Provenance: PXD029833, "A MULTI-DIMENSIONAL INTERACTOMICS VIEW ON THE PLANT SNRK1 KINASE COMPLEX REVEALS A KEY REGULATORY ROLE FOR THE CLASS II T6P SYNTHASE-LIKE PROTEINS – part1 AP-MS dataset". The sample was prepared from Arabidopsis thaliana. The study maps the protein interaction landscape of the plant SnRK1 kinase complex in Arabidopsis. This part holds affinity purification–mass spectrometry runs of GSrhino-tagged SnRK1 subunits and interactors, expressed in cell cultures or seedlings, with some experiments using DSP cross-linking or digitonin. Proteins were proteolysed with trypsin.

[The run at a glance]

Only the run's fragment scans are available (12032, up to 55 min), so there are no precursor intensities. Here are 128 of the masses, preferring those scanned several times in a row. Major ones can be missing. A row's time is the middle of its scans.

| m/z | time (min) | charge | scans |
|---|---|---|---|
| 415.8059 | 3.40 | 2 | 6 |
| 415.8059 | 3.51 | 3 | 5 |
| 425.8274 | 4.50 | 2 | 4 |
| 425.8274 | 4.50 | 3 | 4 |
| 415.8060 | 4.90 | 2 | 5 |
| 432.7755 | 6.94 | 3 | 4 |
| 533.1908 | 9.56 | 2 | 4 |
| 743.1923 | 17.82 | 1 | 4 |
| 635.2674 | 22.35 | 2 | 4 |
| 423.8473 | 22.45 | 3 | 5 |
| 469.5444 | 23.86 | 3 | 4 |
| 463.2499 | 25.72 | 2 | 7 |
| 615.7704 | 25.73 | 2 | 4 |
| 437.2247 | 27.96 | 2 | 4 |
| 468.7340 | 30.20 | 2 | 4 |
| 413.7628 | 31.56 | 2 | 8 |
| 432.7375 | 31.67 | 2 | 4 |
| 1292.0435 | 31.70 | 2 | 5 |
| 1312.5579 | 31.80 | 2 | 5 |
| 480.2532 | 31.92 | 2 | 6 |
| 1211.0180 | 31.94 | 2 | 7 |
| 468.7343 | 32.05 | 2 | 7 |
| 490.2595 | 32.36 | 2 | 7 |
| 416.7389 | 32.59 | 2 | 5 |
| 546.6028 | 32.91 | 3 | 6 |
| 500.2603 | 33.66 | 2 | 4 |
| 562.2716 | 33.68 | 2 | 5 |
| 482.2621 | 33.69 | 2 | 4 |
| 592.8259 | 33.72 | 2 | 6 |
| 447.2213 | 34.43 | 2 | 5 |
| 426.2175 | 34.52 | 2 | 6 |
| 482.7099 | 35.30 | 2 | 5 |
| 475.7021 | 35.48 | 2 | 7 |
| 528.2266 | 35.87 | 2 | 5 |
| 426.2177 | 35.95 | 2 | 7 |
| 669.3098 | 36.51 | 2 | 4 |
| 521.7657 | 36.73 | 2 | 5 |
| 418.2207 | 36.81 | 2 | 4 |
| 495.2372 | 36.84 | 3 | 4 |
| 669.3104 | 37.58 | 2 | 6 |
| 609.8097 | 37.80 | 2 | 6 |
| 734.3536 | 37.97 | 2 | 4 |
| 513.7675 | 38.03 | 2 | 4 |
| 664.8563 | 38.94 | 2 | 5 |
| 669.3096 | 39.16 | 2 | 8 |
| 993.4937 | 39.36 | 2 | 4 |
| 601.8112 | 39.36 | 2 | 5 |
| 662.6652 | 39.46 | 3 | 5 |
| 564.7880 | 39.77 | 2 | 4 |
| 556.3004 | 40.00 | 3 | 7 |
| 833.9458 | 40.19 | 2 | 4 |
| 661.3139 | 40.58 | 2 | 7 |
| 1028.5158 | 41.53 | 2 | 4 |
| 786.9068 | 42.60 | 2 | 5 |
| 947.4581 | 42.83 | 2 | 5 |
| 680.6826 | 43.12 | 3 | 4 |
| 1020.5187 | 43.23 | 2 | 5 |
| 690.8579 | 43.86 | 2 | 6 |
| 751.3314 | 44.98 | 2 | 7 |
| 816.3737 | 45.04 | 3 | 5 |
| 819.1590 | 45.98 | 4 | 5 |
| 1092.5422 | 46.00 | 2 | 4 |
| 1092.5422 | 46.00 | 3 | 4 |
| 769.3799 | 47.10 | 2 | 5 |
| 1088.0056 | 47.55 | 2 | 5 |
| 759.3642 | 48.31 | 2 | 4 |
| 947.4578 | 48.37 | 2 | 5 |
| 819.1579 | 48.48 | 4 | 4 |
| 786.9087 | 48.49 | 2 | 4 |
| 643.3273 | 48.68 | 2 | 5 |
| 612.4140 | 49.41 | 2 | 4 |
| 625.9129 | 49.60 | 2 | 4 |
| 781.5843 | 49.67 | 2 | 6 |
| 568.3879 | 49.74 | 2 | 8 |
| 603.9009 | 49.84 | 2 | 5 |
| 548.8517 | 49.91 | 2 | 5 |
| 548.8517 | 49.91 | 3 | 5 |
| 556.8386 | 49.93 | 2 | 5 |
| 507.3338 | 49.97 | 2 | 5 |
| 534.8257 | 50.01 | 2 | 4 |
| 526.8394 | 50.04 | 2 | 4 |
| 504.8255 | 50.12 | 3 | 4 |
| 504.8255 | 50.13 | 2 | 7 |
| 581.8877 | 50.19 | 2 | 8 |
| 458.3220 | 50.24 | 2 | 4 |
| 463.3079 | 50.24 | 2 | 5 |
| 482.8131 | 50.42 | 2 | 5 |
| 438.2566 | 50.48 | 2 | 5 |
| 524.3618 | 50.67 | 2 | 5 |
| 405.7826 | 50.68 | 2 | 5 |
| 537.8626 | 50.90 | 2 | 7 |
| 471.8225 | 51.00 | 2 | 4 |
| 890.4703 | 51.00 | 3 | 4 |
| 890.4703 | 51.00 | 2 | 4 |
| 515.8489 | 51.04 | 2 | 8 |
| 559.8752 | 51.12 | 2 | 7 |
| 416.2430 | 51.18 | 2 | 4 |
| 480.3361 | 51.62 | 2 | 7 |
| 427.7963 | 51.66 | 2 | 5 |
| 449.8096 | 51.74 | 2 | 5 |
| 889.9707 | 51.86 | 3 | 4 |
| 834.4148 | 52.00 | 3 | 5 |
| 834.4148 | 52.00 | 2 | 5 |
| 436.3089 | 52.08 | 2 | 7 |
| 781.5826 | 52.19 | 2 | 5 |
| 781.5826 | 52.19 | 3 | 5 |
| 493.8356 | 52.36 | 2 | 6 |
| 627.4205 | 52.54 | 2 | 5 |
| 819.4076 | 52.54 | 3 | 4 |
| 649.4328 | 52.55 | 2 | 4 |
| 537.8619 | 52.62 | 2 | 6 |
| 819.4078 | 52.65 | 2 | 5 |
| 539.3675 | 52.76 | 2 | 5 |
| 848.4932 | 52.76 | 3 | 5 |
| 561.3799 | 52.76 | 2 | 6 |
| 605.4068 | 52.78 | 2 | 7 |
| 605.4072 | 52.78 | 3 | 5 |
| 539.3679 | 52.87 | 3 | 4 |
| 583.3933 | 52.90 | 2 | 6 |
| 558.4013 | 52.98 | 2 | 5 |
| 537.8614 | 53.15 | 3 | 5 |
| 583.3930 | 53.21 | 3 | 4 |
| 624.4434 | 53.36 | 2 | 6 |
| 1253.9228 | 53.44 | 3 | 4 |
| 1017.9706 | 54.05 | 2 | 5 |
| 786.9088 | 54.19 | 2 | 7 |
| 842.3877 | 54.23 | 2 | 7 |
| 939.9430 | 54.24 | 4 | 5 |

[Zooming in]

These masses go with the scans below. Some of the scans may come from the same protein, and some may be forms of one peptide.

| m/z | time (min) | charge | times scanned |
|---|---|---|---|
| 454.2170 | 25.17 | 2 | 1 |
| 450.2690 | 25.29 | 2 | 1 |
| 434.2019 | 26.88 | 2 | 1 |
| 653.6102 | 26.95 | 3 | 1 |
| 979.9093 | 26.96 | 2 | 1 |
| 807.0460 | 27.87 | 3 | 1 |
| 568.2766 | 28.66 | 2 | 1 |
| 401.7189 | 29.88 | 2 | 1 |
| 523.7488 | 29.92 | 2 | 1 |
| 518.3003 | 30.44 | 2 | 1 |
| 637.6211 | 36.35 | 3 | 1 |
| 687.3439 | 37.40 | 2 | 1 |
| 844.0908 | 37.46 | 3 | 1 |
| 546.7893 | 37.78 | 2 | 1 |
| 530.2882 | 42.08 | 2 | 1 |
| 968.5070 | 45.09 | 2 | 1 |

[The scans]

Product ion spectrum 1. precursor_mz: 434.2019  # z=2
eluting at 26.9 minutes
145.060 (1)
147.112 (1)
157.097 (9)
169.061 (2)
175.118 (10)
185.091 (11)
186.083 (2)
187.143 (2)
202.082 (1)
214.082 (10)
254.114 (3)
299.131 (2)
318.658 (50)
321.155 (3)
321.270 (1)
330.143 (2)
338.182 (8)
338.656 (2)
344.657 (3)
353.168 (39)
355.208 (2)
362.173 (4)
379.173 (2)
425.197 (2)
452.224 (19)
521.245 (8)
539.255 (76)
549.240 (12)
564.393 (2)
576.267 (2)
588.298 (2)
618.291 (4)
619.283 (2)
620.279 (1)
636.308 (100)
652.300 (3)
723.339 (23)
Putative peptide: GSSPSNYR
Conf.: 99%
Peak assignments: b2 = 145.060 | internal-SP-28 = 157.097 | y1 = 175.118 | internal-SP = 185.091 | internal-SN = 202.082 | b3-18 = 214.082 | y5^2 = 318.658 | y2-17 = 321.155 | y2 = 338.182 | y6-18^2 = 353.168 | y6^2 = 362.173 | precursor-18^2 = 425.197 | y3 = 452.224 | y4-18 = 521.245 | y4 = 539.255 | y5-18 = 618.291 | y5-17 = 619.283 | y5 = 636.308 | y6 = 723.339

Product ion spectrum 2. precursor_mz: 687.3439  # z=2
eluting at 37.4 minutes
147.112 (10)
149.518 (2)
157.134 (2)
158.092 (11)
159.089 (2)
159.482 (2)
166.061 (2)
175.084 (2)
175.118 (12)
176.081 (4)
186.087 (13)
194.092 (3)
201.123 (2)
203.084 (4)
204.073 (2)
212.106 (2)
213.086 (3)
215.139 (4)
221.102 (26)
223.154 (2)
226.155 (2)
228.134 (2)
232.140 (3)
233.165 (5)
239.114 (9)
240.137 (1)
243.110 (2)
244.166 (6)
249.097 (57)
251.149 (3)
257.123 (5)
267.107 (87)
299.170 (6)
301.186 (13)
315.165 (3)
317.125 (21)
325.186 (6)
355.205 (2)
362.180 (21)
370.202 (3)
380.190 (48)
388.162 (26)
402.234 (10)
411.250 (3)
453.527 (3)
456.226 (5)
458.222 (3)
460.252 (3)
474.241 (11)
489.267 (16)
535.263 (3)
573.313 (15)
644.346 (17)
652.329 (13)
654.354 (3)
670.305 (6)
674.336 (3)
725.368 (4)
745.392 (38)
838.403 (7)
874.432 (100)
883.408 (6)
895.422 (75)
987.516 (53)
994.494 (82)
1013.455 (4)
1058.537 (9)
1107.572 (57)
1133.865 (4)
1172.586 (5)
Putative peptide: EHIVGWYSTGPK
Conf.: 99%
Peak assignments: y1 = 147.112 | imm. W = 159.089 | internal-HI-28 = 223.154 | y2-18 = 226.155 | a2 = 239.114 | y2 = 244.166 | b2-18 = 249.097 | internal-HI = 251.149 | b2 = 267.107 | y3 = 301.186 | b3-18 = 362.180 | b3 = 380.190 | y4 = 402.234 | y5 = 489.267 | y6 = 652.329 | y7 = 838.403 | y8 = 895.422 | y9 = 994.494 | y10 = 1107.572

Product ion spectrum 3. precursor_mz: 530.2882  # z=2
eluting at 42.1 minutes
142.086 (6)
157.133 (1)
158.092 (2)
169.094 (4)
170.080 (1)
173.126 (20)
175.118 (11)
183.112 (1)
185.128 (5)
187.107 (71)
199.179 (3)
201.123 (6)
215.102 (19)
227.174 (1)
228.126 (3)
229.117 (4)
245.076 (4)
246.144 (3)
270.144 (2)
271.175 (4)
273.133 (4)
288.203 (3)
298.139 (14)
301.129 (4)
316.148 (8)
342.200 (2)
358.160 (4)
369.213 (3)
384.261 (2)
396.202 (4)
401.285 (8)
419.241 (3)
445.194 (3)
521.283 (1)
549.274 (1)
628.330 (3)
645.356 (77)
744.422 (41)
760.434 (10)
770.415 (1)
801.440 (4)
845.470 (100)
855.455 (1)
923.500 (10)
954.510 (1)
Putative peptide: DVTVDELIR
Conf.: 99%
Peak assignments: y1-17 = 158.092 | internal-VT-28 = 173.126 | y1 = 175.118 | internal-VT-18 = 183.112 | a2 = 187.107 | internal-LI-28 = 199.179 | internal-VT = 201.123 | b2 = 215.102 | internal-LI = 227.174 | internal-DE = 245.076 | y2-17 = 271.175 | y2 = 288.203 | b3-18 = 298.139 | b3 = 316.148 | internal-DEL = 358.160 | y3-17 = 384.261 | y3 = 401.285 | internal-TVDE = 445.194 | precursor-18^2 = 521.283 | y5-17 = 628.330 | y5 = 645.356 | y6 = 744.422 | y7 = 845.470

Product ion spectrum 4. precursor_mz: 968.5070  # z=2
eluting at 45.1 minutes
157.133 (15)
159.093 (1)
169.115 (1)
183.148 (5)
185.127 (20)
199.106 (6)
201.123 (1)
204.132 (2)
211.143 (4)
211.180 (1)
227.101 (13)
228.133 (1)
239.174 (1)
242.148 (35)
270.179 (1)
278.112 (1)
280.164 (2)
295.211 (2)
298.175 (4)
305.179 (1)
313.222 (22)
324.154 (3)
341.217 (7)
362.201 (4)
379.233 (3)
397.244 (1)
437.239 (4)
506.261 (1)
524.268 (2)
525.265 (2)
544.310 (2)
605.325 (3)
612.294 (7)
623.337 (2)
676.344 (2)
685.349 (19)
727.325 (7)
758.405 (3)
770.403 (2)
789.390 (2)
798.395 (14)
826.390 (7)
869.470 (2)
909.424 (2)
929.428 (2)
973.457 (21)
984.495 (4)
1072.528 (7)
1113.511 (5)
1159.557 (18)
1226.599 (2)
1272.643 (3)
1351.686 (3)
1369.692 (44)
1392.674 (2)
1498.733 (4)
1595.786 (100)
Putative peptide: AIGVPEPLSVFVDSYGTGK
Conf.: 99%
Peak assignments: a2 = 157.133 | internal-PL-28 = 183.148 | b2 = 185.127 | internal-PE-28 = 199.106 | internal-LS = 201.123 | y2 = 204.132 | internal-PL = 211.143 | internal-PE = 227.101 | b3 = 242.148 | internal-IGV = 270.179 | internal-PLS-18 = 280.164 | internal-PLS = 298.175 | y3 = 305.179 | a4 = 313.222 | internal-PEP = 324.154 | b4 = 341.217 | y4 = 362.201 | internal-PLSV = 397.244 | internal-PEPL = 437.239 | internal-PEPLS = 524.268 | y5 = 525.265 | internal-PLSVF = 544.310 | y6 = 612.294 | internal-PEPLSV = 623.337 | y13-18^2 = 676.344 | y13^2 = 685.349 | y7 = 727.325 | y15-18^2 = 789.390 | y15^2 = 798.395 | y8 = 826.390 | y9 = 973.457 | y10 = 1072.528 | y11 = 1159.557 | y12 = 1272.643 | y13-18 = 1351.686 | y13 = 1369.692 | y14 = 1498.733 | y15 = 1595.786

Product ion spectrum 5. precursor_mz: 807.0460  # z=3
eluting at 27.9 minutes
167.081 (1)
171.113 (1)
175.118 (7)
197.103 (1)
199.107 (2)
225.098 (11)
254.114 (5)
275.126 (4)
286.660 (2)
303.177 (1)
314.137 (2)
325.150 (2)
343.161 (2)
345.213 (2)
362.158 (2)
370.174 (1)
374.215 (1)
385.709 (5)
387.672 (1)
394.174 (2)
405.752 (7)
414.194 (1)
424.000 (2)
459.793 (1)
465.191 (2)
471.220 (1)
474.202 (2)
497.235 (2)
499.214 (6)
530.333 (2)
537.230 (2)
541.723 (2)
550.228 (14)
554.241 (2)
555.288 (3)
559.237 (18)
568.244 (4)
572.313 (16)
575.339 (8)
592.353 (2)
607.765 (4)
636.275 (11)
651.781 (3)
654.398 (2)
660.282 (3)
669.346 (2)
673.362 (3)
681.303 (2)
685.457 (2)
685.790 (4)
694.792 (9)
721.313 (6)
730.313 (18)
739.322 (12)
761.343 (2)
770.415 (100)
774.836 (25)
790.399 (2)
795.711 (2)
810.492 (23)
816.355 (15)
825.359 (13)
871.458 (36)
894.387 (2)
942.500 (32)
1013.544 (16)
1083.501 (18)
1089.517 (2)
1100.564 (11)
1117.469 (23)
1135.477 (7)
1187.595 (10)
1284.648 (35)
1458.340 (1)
Putative peptide: HSHHHHSSSTPSSAATPTPTAGAR
Conf.: 99%
Peak assignments: internal-TP-28 = 171.113 | y1 = 175.118 | a2 = 197.103 | internal-TP = 199.107 | b2 = 225.098 | internal-HH = 275.126 | y6^2 = 286.660 | y3 = 303.177 | internal-PSSA = 343.161 | b3 = 362.158 | y4 = 374.215 | y8^2 = 385.709 | internal-PSSAA = 414.194 | b8-18^2 = 465.191 | a4 = 471.220 | b8^2 = 474.202 | b4 = 499.214 | y6-17 = 555.288 | b10-18^2 = 559.237 | b10^2 = 568.244 | y6 = 572.313 | b11-18^2 = 607.765 | b5 = 636.275 | b12^2 = 660.282 | y7 = 673.362 | b13-18^2 = 694.792 | b14-18^2 = 730.313 | b14^2 = 739.322 | y8 = 770.415 | b15^2 = 774.836 | b16-18^2 = 816.355 | b16^2 = 825.359 | y9 = 871.458 | y10 = 942.500 | y11 = 1013.544 | y22-17^2 = 1089.517 | y12 = 1100.564 | b10-18 = 1117.469 | b10 = 1135.477 | y13 = 1187.595 | y14 = 1284.648

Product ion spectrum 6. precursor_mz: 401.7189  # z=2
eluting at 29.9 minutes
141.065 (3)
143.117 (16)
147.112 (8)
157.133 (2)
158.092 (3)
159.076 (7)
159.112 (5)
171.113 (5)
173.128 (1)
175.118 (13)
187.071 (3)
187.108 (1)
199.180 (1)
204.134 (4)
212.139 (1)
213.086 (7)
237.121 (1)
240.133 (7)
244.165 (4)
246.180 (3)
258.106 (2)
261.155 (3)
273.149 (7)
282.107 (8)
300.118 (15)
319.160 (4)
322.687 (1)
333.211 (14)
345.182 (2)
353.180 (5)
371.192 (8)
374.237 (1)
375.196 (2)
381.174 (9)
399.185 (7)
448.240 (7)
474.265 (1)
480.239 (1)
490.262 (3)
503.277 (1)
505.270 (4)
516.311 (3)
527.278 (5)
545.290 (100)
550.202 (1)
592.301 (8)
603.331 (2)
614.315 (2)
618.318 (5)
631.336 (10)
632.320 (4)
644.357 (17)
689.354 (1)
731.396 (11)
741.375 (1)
Putative peptide: ASVPDSVK
Conf.: 99%
Peak assignments: b2-18 = 141.065 | y1 = 147.112 | b2 = 159.076 | internal-SV-28 = 159.112 | internal-SV = 187.108 | internal-PD = 213.086 | b3-18 = 240.133 | y2 = 246.180 | y5^2 = 273.149 | internal-PDS-18 = 282.107 | internal-PDS = 300.118 | y6^2 = 322.687 | y3 = 333.211 | internal-SVPD = 399.185 | y4 = 448.240 | y5-18 = 527.278 | y5 = 545.290 | y6 = 644.357 | y7 = 731.396

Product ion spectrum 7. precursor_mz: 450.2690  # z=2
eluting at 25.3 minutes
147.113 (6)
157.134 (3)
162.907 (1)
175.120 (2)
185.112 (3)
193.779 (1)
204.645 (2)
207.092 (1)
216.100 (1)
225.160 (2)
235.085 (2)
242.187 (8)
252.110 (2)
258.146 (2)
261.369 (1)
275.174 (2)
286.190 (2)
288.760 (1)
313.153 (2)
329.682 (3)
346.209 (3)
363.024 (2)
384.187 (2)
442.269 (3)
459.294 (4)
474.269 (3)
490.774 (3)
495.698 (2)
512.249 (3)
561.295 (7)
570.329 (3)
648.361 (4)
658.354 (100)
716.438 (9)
Putative peptide: LKPSQAQK
Conf.: 99%
Peak assignments: y1 = 147.113 | internal-SQ = 216.100 | b2-17 = 225.160 | b2 = 242.187 | y2-17 = 258.146 | y2 = 275.174 | internal-PSQ = 313.153 | y6^2 = 329.682 | y3 = 346.209 | internal-PSQA = 384.187 | y4 = 474.269 | internal-PSQAQ = 512.249 | y5 = 561.295 | y6 = 658.354

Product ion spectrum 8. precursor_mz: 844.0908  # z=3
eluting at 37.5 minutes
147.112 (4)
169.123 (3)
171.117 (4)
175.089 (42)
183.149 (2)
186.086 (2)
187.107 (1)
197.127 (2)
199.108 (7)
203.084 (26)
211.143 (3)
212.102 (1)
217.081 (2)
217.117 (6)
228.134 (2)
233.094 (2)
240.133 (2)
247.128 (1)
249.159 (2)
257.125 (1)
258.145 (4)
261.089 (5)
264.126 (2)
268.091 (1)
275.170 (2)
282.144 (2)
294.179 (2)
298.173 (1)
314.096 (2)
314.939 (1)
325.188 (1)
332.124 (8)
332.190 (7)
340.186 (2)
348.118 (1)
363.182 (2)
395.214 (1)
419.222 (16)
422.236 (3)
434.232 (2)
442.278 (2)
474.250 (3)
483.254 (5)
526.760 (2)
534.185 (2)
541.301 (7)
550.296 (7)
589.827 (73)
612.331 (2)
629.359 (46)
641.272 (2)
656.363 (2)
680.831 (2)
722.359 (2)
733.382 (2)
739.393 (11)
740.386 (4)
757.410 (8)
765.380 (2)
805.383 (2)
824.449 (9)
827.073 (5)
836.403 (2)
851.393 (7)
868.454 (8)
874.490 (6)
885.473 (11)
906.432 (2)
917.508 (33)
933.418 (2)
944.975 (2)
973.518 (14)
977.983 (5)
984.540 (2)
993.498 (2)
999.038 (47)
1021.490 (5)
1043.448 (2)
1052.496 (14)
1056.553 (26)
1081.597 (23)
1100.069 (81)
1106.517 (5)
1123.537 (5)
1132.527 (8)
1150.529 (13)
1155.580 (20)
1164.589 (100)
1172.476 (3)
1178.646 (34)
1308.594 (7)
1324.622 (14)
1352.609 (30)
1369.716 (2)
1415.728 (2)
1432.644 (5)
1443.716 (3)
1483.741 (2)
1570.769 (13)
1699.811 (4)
Putative peptide: AMESDYSVR[Methyl]PTTPPVQQPLSGQK
Conf.: 80%
Peak assignments: y1 = 147.112 | a2 = 175.089 | internal-PL-28 = 183.149 | internal-GQ = 186.086 | internal-SV = 187.107 | internal-PV = 197.127 | internal-PT = 199.108 | b2 = 203.084 | internal-PL = 211.143 | internal-ES = 217.081 | internal-VQ = 228.134 | internal-ME-28 = 233.094 | internal-QQ = 257.125 | y2-17 = 258.145 | internal-ME = 261.089 | y2 = 275.170 | internal-PPV = 294.179 | internal-PLS = 298.173 | internal-PVQ = 325.188 | b3 = 332.124 | y3 = 332.190 | internal-MES = 348.118 | y4 = 419.222 | internal-PPVQ = 422.236 | y8-18^2 = 434.232 | internal-PLSGQ = 483.254 | b5 = 534.185 | y10^2 = 541.301 | internal-PPVQQ = 550.296 | y11^2 = 589.827 | y6-17 = 612.331 | y6 = 629.359 | y14^2 = 739.393 | y7-17 = 740.386 | y7 = 757.410 | y8-17 = 868.454 | y8 = 885.473 | y17^2 = 917.508 | y9 = 984.540 | y18^2 = 999.038 | y19^2 = 1056.553 | y10 = 1081.597 | y20^2 = 1100.069 | y21-18^2 = 1155.580 | y21^2 = 1164.589 | y11 = 1178.646 | a12 = 1324.622 | b12 = 1352.609 | b13-17 = 1432.644

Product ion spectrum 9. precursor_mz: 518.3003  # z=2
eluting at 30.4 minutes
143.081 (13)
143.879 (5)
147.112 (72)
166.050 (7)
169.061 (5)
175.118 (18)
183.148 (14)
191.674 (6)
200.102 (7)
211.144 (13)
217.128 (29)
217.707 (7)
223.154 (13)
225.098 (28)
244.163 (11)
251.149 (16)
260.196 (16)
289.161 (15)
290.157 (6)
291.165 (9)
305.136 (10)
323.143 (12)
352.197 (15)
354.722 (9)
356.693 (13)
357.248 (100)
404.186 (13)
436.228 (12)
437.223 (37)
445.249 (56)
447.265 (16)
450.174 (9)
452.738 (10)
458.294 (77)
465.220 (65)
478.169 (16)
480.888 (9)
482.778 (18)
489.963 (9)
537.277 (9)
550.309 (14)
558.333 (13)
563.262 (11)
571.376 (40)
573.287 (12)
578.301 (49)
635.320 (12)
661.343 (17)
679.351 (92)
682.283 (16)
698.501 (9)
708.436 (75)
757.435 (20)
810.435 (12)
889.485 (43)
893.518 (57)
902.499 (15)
Putative peptide: AAGQHITPLK
Conf.: 99%
Peak assignments: b2 = 143.081 | y1 = 147.112 | internal-PL-28 = 183.148 | b3 = 200.102 | internal-PL = 211.144 | internal-HI-28 = 223.154 | internal-HI = 251.149 | y2 = 260.196 | internal-GQH = 323.143 | internal-HIT = 352.197 | y6^2 = 354.722 | y3 = 357.248 | internal-GQHI = 436.228 | a5 = 437.223 | b9^2 = 445.249 | y8^2 = 447.265 | y4 = 458.294 | b5 = 465.220 | y9^2 = 482.778 | a6 = 550.309 | y5 = 571.376 | b6 = 578.301 | b7-18 = 661.343 | b7 = 679.351 | y6 = 708.436 | b9 = 889.485 | y8 = 893.518

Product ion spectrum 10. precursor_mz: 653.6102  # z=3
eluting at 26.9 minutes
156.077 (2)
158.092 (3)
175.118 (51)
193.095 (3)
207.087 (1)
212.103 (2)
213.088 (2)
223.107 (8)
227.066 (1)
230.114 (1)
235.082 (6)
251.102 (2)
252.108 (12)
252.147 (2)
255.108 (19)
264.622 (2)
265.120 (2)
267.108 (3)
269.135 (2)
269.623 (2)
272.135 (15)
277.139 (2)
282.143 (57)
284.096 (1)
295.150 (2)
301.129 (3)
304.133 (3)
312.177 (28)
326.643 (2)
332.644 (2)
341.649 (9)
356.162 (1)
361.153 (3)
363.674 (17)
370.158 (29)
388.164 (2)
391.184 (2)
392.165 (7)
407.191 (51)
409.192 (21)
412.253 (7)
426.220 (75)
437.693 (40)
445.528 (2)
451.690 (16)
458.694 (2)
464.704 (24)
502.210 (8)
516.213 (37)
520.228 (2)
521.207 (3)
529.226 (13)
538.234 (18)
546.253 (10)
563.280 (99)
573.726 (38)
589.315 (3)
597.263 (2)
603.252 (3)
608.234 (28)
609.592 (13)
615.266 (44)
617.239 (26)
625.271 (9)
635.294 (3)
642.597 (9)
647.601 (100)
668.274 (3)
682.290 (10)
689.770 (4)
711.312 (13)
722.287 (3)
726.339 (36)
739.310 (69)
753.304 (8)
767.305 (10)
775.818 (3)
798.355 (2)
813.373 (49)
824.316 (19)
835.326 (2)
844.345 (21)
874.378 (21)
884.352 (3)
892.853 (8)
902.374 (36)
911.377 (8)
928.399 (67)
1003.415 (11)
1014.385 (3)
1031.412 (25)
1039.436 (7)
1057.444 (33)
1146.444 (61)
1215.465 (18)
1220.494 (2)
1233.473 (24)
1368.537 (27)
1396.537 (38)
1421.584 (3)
Putative peptide: DRHESGGYEDSYHNHR
Conf.: 95%
Peak assignments: y1-17 = 158.092 | y1 = 175.118 | internal-SY-28 = 223.107 | internal-SY = 251.102 | internal-HN = 252.108 | b2-17 = 255.108 | internal-HE = 267.108 | b4^2 = 269.623 | b2 = 272.135 | y4^2 = 282.143 | y2-17 = 295.150 | internal-YH = 301.129 | b5-18^2 = 304.133 | y2 = 312.177 | b6-18^2 = 332.644 | b6^2 = 341.649 | b7-18^2 = 361.153 | y5^2 = 363.674 | b7^2 = 370.158 | internal-SYH = 388.164 | b3-18 = 391.184 | b3-17 = 392.165 | y6^2 = 407.191 | b3 = 409.192 | y3 = 426.220 | b8^2 = 451.690 | y7^2 = 464.704 | b9^2 = 516.213 | b4-18 = 520.228 | b4-17 = 521.207 | y8^2 = 529.226 | b4 = 538.234 | y4-17 = 546.253 | y4 = 563.280 | b10^2 = 573.726 | b5-17 = 608.234 | y15^3 = 615.266 | b11^2 = 617.239 | b5 = 625.271 | precursor-18^3 = 647.601 | b6 = 682.290 | b12-18^2 = 689.770 | a7 = 711.312 | b7-17 = 722.287 | y5 = 726.339 | b7 = 739.310 | b13^2 = 767.305 | y13^2 = 775.818 | y6 = 813.373 | b14^2 = 824.316 | y14^2 = 844.345 | a8 = 874.378 | b15^2 = 892.853 | b8 = 902.374 | y7-17 = 911.377 | y7 = 928.399 | a9 = 1003.415 | b9-17 = 1014.385 | b9 = 1031.412 | y8-18 = 1039.436 | y8 = 1057.444 | b10 = 1146.444 | b11-18 = 1215.465 | y9 = 1220.494 | b11 = 1233.473 | a12 = 1368.537 | b12 = 1396.537 | y12 = 1421.584

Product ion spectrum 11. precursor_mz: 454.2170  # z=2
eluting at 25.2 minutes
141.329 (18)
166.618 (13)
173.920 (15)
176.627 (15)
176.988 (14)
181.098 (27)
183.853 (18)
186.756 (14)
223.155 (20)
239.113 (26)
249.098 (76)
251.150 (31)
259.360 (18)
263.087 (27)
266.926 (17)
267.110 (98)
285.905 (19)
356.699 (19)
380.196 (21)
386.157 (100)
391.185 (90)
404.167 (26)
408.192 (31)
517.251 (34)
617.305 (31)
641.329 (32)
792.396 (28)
Putative peptide: HEHIKDE
Conf.: 85%
Peak assignments: internal-HI-28 = 223.155 | a2 = 239.113 | b2-18 = 249.098 | internal-HI = 251.150 | y2 = 263.087 | b2 = 267.110 | internal-EHI = 380.196 | b3-18 = 386.157 | y3 = 391.185 | b3 = 404.167 | b4 = 517.251 | y5 = 641.329

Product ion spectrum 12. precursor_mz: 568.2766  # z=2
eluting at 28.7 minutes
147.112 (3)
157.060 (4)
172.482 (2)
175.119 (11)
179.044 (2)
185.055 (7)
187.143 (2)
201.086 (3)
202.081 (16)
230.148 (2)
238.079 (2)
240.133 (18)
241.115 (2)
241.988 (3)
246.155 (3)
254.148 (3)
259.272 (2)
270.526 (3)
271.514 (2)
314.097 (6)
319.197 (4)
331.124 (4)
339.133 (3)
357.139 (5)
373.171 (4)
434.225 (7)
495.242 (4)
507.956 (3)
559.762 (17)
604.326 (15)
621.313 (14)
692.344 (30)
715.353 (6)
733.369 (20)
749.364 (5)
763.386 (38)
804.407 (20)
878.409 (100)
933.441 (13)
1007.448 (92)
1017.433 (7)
Putative peptide: KEDAANNFAR
Conf.: 99%
Peak assignments: y1 = 175.119 | a2 = 230.148 | b2-18 = 240.133 | b2-17 = 241.115 | y2 = 246.155 | b3 = 373.171 | precursor-17^2 = 559.762 | y5 = 621.313 | y6 = 692.344 | y7 = 763.386 | y8 = 878.409 | y9 = 1007.448

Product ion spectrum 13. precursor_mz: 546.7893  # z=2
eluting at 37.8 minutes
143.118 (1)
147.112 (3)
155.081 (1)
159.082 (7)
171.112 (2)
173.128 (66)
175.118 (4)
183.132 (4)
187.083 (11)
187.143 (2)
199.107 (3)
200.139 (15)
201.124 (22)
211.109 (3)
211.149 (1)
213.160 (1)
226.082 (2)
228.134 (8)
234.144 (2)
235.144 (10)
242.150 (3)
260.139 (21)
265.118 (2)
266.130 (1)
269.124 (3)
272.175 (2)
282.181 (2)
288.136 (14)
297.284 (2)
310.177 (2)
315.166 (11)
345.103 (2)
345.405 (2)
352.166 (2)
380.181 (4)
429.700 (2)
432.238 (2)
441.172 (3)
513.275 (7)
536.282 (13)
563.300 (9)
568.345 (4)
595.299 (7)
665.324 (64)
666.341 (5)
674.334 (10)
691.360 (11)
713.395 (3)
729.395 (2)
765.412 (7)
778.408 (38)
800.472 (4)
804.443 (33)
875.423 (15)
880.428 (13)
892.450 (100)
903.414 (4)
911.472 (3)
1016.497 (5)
Putative peptide: SLNIERPTY
Conf.: 99%
Peak assignments: internal-PT-28 = 171.112 | a2 = 173.128 | internal-PT = 199.107 | internal-LN-28 = 200.139 | b2 = 201.124 | internal-LN = 228.134 | y2-18 = 265.118 | b3 = 315.166 | y3 = 380.181 | internal-NIER = 513.275 | y4 = 536.282 | y5 = 665.324 | b6 = 713.395 | y6 = 778.408 | y7-17 = 875.423 | y7 = 892.450

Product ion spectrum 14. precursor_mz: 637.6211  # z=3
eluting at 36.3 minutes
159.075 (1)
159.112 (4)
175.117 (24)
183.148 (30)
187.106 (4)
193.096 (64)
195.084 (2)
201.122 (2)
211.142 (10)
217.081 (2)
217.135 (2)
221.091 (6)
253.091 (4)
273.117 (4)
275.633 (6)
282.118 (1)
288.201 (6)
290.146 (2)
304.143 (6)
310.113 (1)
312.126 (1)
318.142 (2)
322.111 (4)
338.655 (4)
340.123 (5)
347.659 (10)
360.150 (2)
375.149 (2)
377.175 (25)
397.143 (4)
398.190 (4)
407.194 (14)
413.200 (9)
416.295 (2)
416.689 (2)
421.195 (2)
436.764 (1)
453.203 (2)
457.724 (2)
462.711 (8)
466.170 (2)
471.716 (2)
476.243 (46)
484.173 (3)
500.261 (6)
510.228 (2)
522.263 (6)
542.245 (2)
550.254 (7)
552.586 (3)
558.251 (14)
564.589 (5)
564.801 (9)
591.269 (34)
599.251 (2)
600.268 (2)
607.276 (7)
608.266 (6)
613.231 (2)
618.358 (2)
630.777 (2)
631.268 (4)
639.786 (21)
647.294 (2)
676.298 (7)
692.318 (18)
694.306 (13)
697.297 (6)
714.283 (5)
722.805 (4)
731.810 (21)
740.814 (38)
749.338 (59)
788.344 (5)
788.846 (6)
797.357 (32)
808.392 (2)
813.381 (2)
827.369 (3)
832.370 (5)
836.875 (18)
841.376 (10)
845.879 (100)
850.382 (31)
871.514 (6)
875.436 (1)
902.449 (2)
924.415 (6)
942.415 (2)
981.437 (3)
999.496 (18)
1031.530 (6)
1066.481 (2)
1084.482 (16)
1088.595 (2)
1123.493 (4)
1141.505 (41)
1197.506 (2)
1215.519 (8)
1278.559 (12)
Putative peptide: GYPISDHGSFTGTDVSDR
Conf.: 99%
Peak assignments: internal-TG = 159.075 | internal-VS-28 = 159.112 | y1 = 175.117 | internal-PI-28 = 183.148 | internal-VS = 187.106 | a2 = 193.096 | internal-HG = 195.084 | internal-IS = 201.122 | internal-PI = 211.142 | internal-TD = 217.081 | b2 = 221.091 | internal-DH = 253.091 | y2-17 = 273.117 | internal-HGS = 282.118 | y2 = 290.146 | internal-DHG = 310.113 | b3 = 318.142 | internal-SDH-18 = 322.111 | internal-SDH = 340.123 | y3-17 = 360.150 | internal-TGTD = 375.149 | y3 = 377.175 | internal-SDHG = 397.143 | internal-PISD = 413.200 | y8-18^2 = 416.689 | internal-ISDH = 453.203 | y4 = 476.243 | internal-PISDH = 550.254 | y5 = 591.269 | internal-PISDHG = 607.276 | y12-18^2 = 630.777 | y12-17^2 = 631.268 | y12^2 = 639.786 | y6 = 692.318 | y13^2 = 697.297 | y14-18^2 = 731.810 | y14^2 = 740.814 | y7 = 749.338 | y15-18^2 = 788.344 | y15-17^2 = 788.846 | y15^2 = 797.357 | b8 = 827.369 | y8-18 = 832.370 | y16-18^2 = 836.875 | y16^2 = 845.879 | y8 = 850.382 | y10-18 = 1066.481 | y10 = 1084.482 | y11-18 = 1123.493 | y11 = 1141.505 | y12 = 1278.559

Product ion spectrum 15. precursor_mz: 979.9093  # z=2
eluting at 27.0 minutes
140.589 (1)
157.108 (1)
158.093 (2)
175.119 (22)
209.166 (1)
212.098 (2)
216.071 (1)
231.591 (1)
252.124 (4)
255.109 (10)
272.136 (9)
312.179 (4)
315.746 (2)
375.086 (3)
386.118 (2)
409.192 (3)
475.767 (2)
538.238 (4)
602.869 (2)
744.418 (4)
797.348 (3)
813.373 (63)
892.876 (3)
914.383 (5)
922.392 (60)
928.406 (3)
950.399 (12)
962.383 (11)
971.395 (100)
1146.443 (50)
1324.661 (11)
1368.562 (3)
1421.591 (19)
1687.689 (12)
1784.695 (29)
Same neutral mass as scan 10, in a different charge state and at about the same time. The peaks in common include scan 10's b3, b4, b10, y1, y2, y6, y7 and y12.
Putative peptide: DRHESGGYEDSYHNHR
Conf.: 99%
Peak assignments: y1-18 = 157.108 | y1-17 = 158.093 | y1 = 175.119 | b2-17 = 255.109 | b2 = 272.136 | y2 = 312.179 | b3 = 409.192 | b4 = 538.238 | y6 = 813.373 | y15^2 = 922.392 | y7 = 928.406 | precursor-17^2 = 971.395 | b10 = 1146.443 | y12 = 1421.591 | y14 = 1687.689 | b15 = 1784.695

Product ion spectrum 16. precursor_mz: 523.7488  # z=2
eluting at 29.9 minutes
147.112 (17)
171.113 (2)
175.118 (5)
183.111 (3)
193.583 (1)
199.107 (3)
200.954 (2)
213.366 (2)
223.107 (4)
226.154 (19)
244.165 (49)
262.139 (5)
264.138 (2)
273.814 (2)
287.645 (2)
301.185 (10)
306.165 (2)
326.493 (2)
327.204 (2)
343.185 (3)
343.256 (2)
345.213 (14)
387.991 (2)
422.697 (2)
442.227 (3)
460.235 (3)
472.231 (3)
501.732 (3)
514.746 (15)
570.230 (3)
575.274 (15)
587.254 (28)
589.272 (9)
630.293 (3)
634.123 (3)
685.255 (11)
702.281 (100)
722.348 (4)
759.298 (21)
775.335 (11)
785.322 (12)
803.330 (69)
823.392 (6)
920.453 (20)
Putative peptide: RWEDDTPK
Conf.: 99%
Peak assignments: y1 = 147.112 | internal-TP-28 = 171.113 | internal-TP = 199.107 | y2-18 = 226.154 | y2 = 244.165 | y3-18 = 327.204 | b2 = 343.185 | y3 = 345.213 | y4-18 = 442.227 | y4 = 460.235 | b3 = 472.231 | precursor-18^2 = 514.746 | b4-17 = 570.230 | b4 = 587.254 | b5-17 = 685.255 | b5 = 702.281 | a6 = 775.335 | b6-18 = 785.322 | b6 = 803.330

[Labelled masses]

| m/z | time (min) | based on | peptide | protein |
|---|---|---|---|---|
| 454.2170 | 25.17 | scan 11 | HEHIKDE | PHOS32 (or a close relative) |
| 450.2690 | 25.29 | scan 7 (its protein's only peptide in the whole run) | LKPSQAQK | POSF21 (rests on one peptide) |
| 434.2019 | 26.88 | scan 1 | GSSPSNYR | Flowering time control protein FCA (A0A5S9XUY3) |
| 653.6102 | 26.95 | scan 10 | DRHESGGYEDSYHNHR | Flowering time control protein FCA (A0A5S9XUY3) |
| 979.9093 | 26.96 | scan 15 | DRHESGGYEDSYHNHR | Flowering time control protein FCA (A0A5S9XUY3) |
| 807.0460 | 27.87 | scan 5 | HSHHHHSSSTPSSAATPTPTAGAR | PHOS32 |
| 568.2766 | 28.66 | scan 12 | KEDAANNFAR | TUBA6 (or a close relative) |
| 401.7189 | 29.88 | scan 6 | ASVPDSVK | ENY2 |
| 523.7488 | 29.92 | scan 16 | RWEDDTPK | Flowering time control protein FCA (A0A5S9XUY3) |
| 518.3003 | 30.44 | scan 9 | AAGQHITPLK | Flowering time control protein FCA (A0A5S9XUY3) |
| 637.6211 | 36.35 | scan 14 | GYPISDHGSFTGTDVSDR | Flowering time control protein FCA (A0A5S9XUY3) |
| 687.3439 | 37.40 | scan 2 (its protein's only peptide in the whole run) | EHIVGWYSTGPK | RPN8B (rests on one peptide) |
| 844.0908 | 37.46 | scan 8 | AMESDYSVR[Methyl]PTTPPVQQPLSGQK (uncertain) | Flowering time control protein FCA (A0A5S9XUY3), if the peptide is right |
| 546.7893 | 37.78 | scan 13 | SLNIERPTY | TUBA6 |
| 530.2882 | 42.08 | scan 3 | DVTVDELIR | ENY2 |
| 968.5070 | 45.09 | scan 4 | AIGVPEPLSVFVDSYGTGK | METK4 |

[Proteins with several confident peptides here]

- Scans 1, 9, 10, 14, 15 and 16: 5 peptides of Flowering time control protein FCA (C24_LOCUS18204, A0A5S9XUY3). These scans cover residues 42-57, 86-93, 107-114, 225-242 and 532-541 of its 873 residues. Scan 8 may belong here too.
- Scans 3 and 6: 2 peptides of Transcription and mRNA export factor ENY2 (ENY2, Q6NQ54). These scans cover residues 76-84 and 92-99 of its 115 residues.
- Scans 5 and 11: 2 peptides of Universal stress protein PHOS32 (PHOS32, Q8VYN9). These scans cover residues 24-47 and 236-242 of its 242 residues. 1 of the peptides could also come from a close relative.
- Scans 12 and 13: 2 peptides of Tubulin alpha-6 chain (TUBA6, P29511). These scans cover residues 96-105 and 216-224 of its 450 residues. 1 of the peptides could also come from a close relative.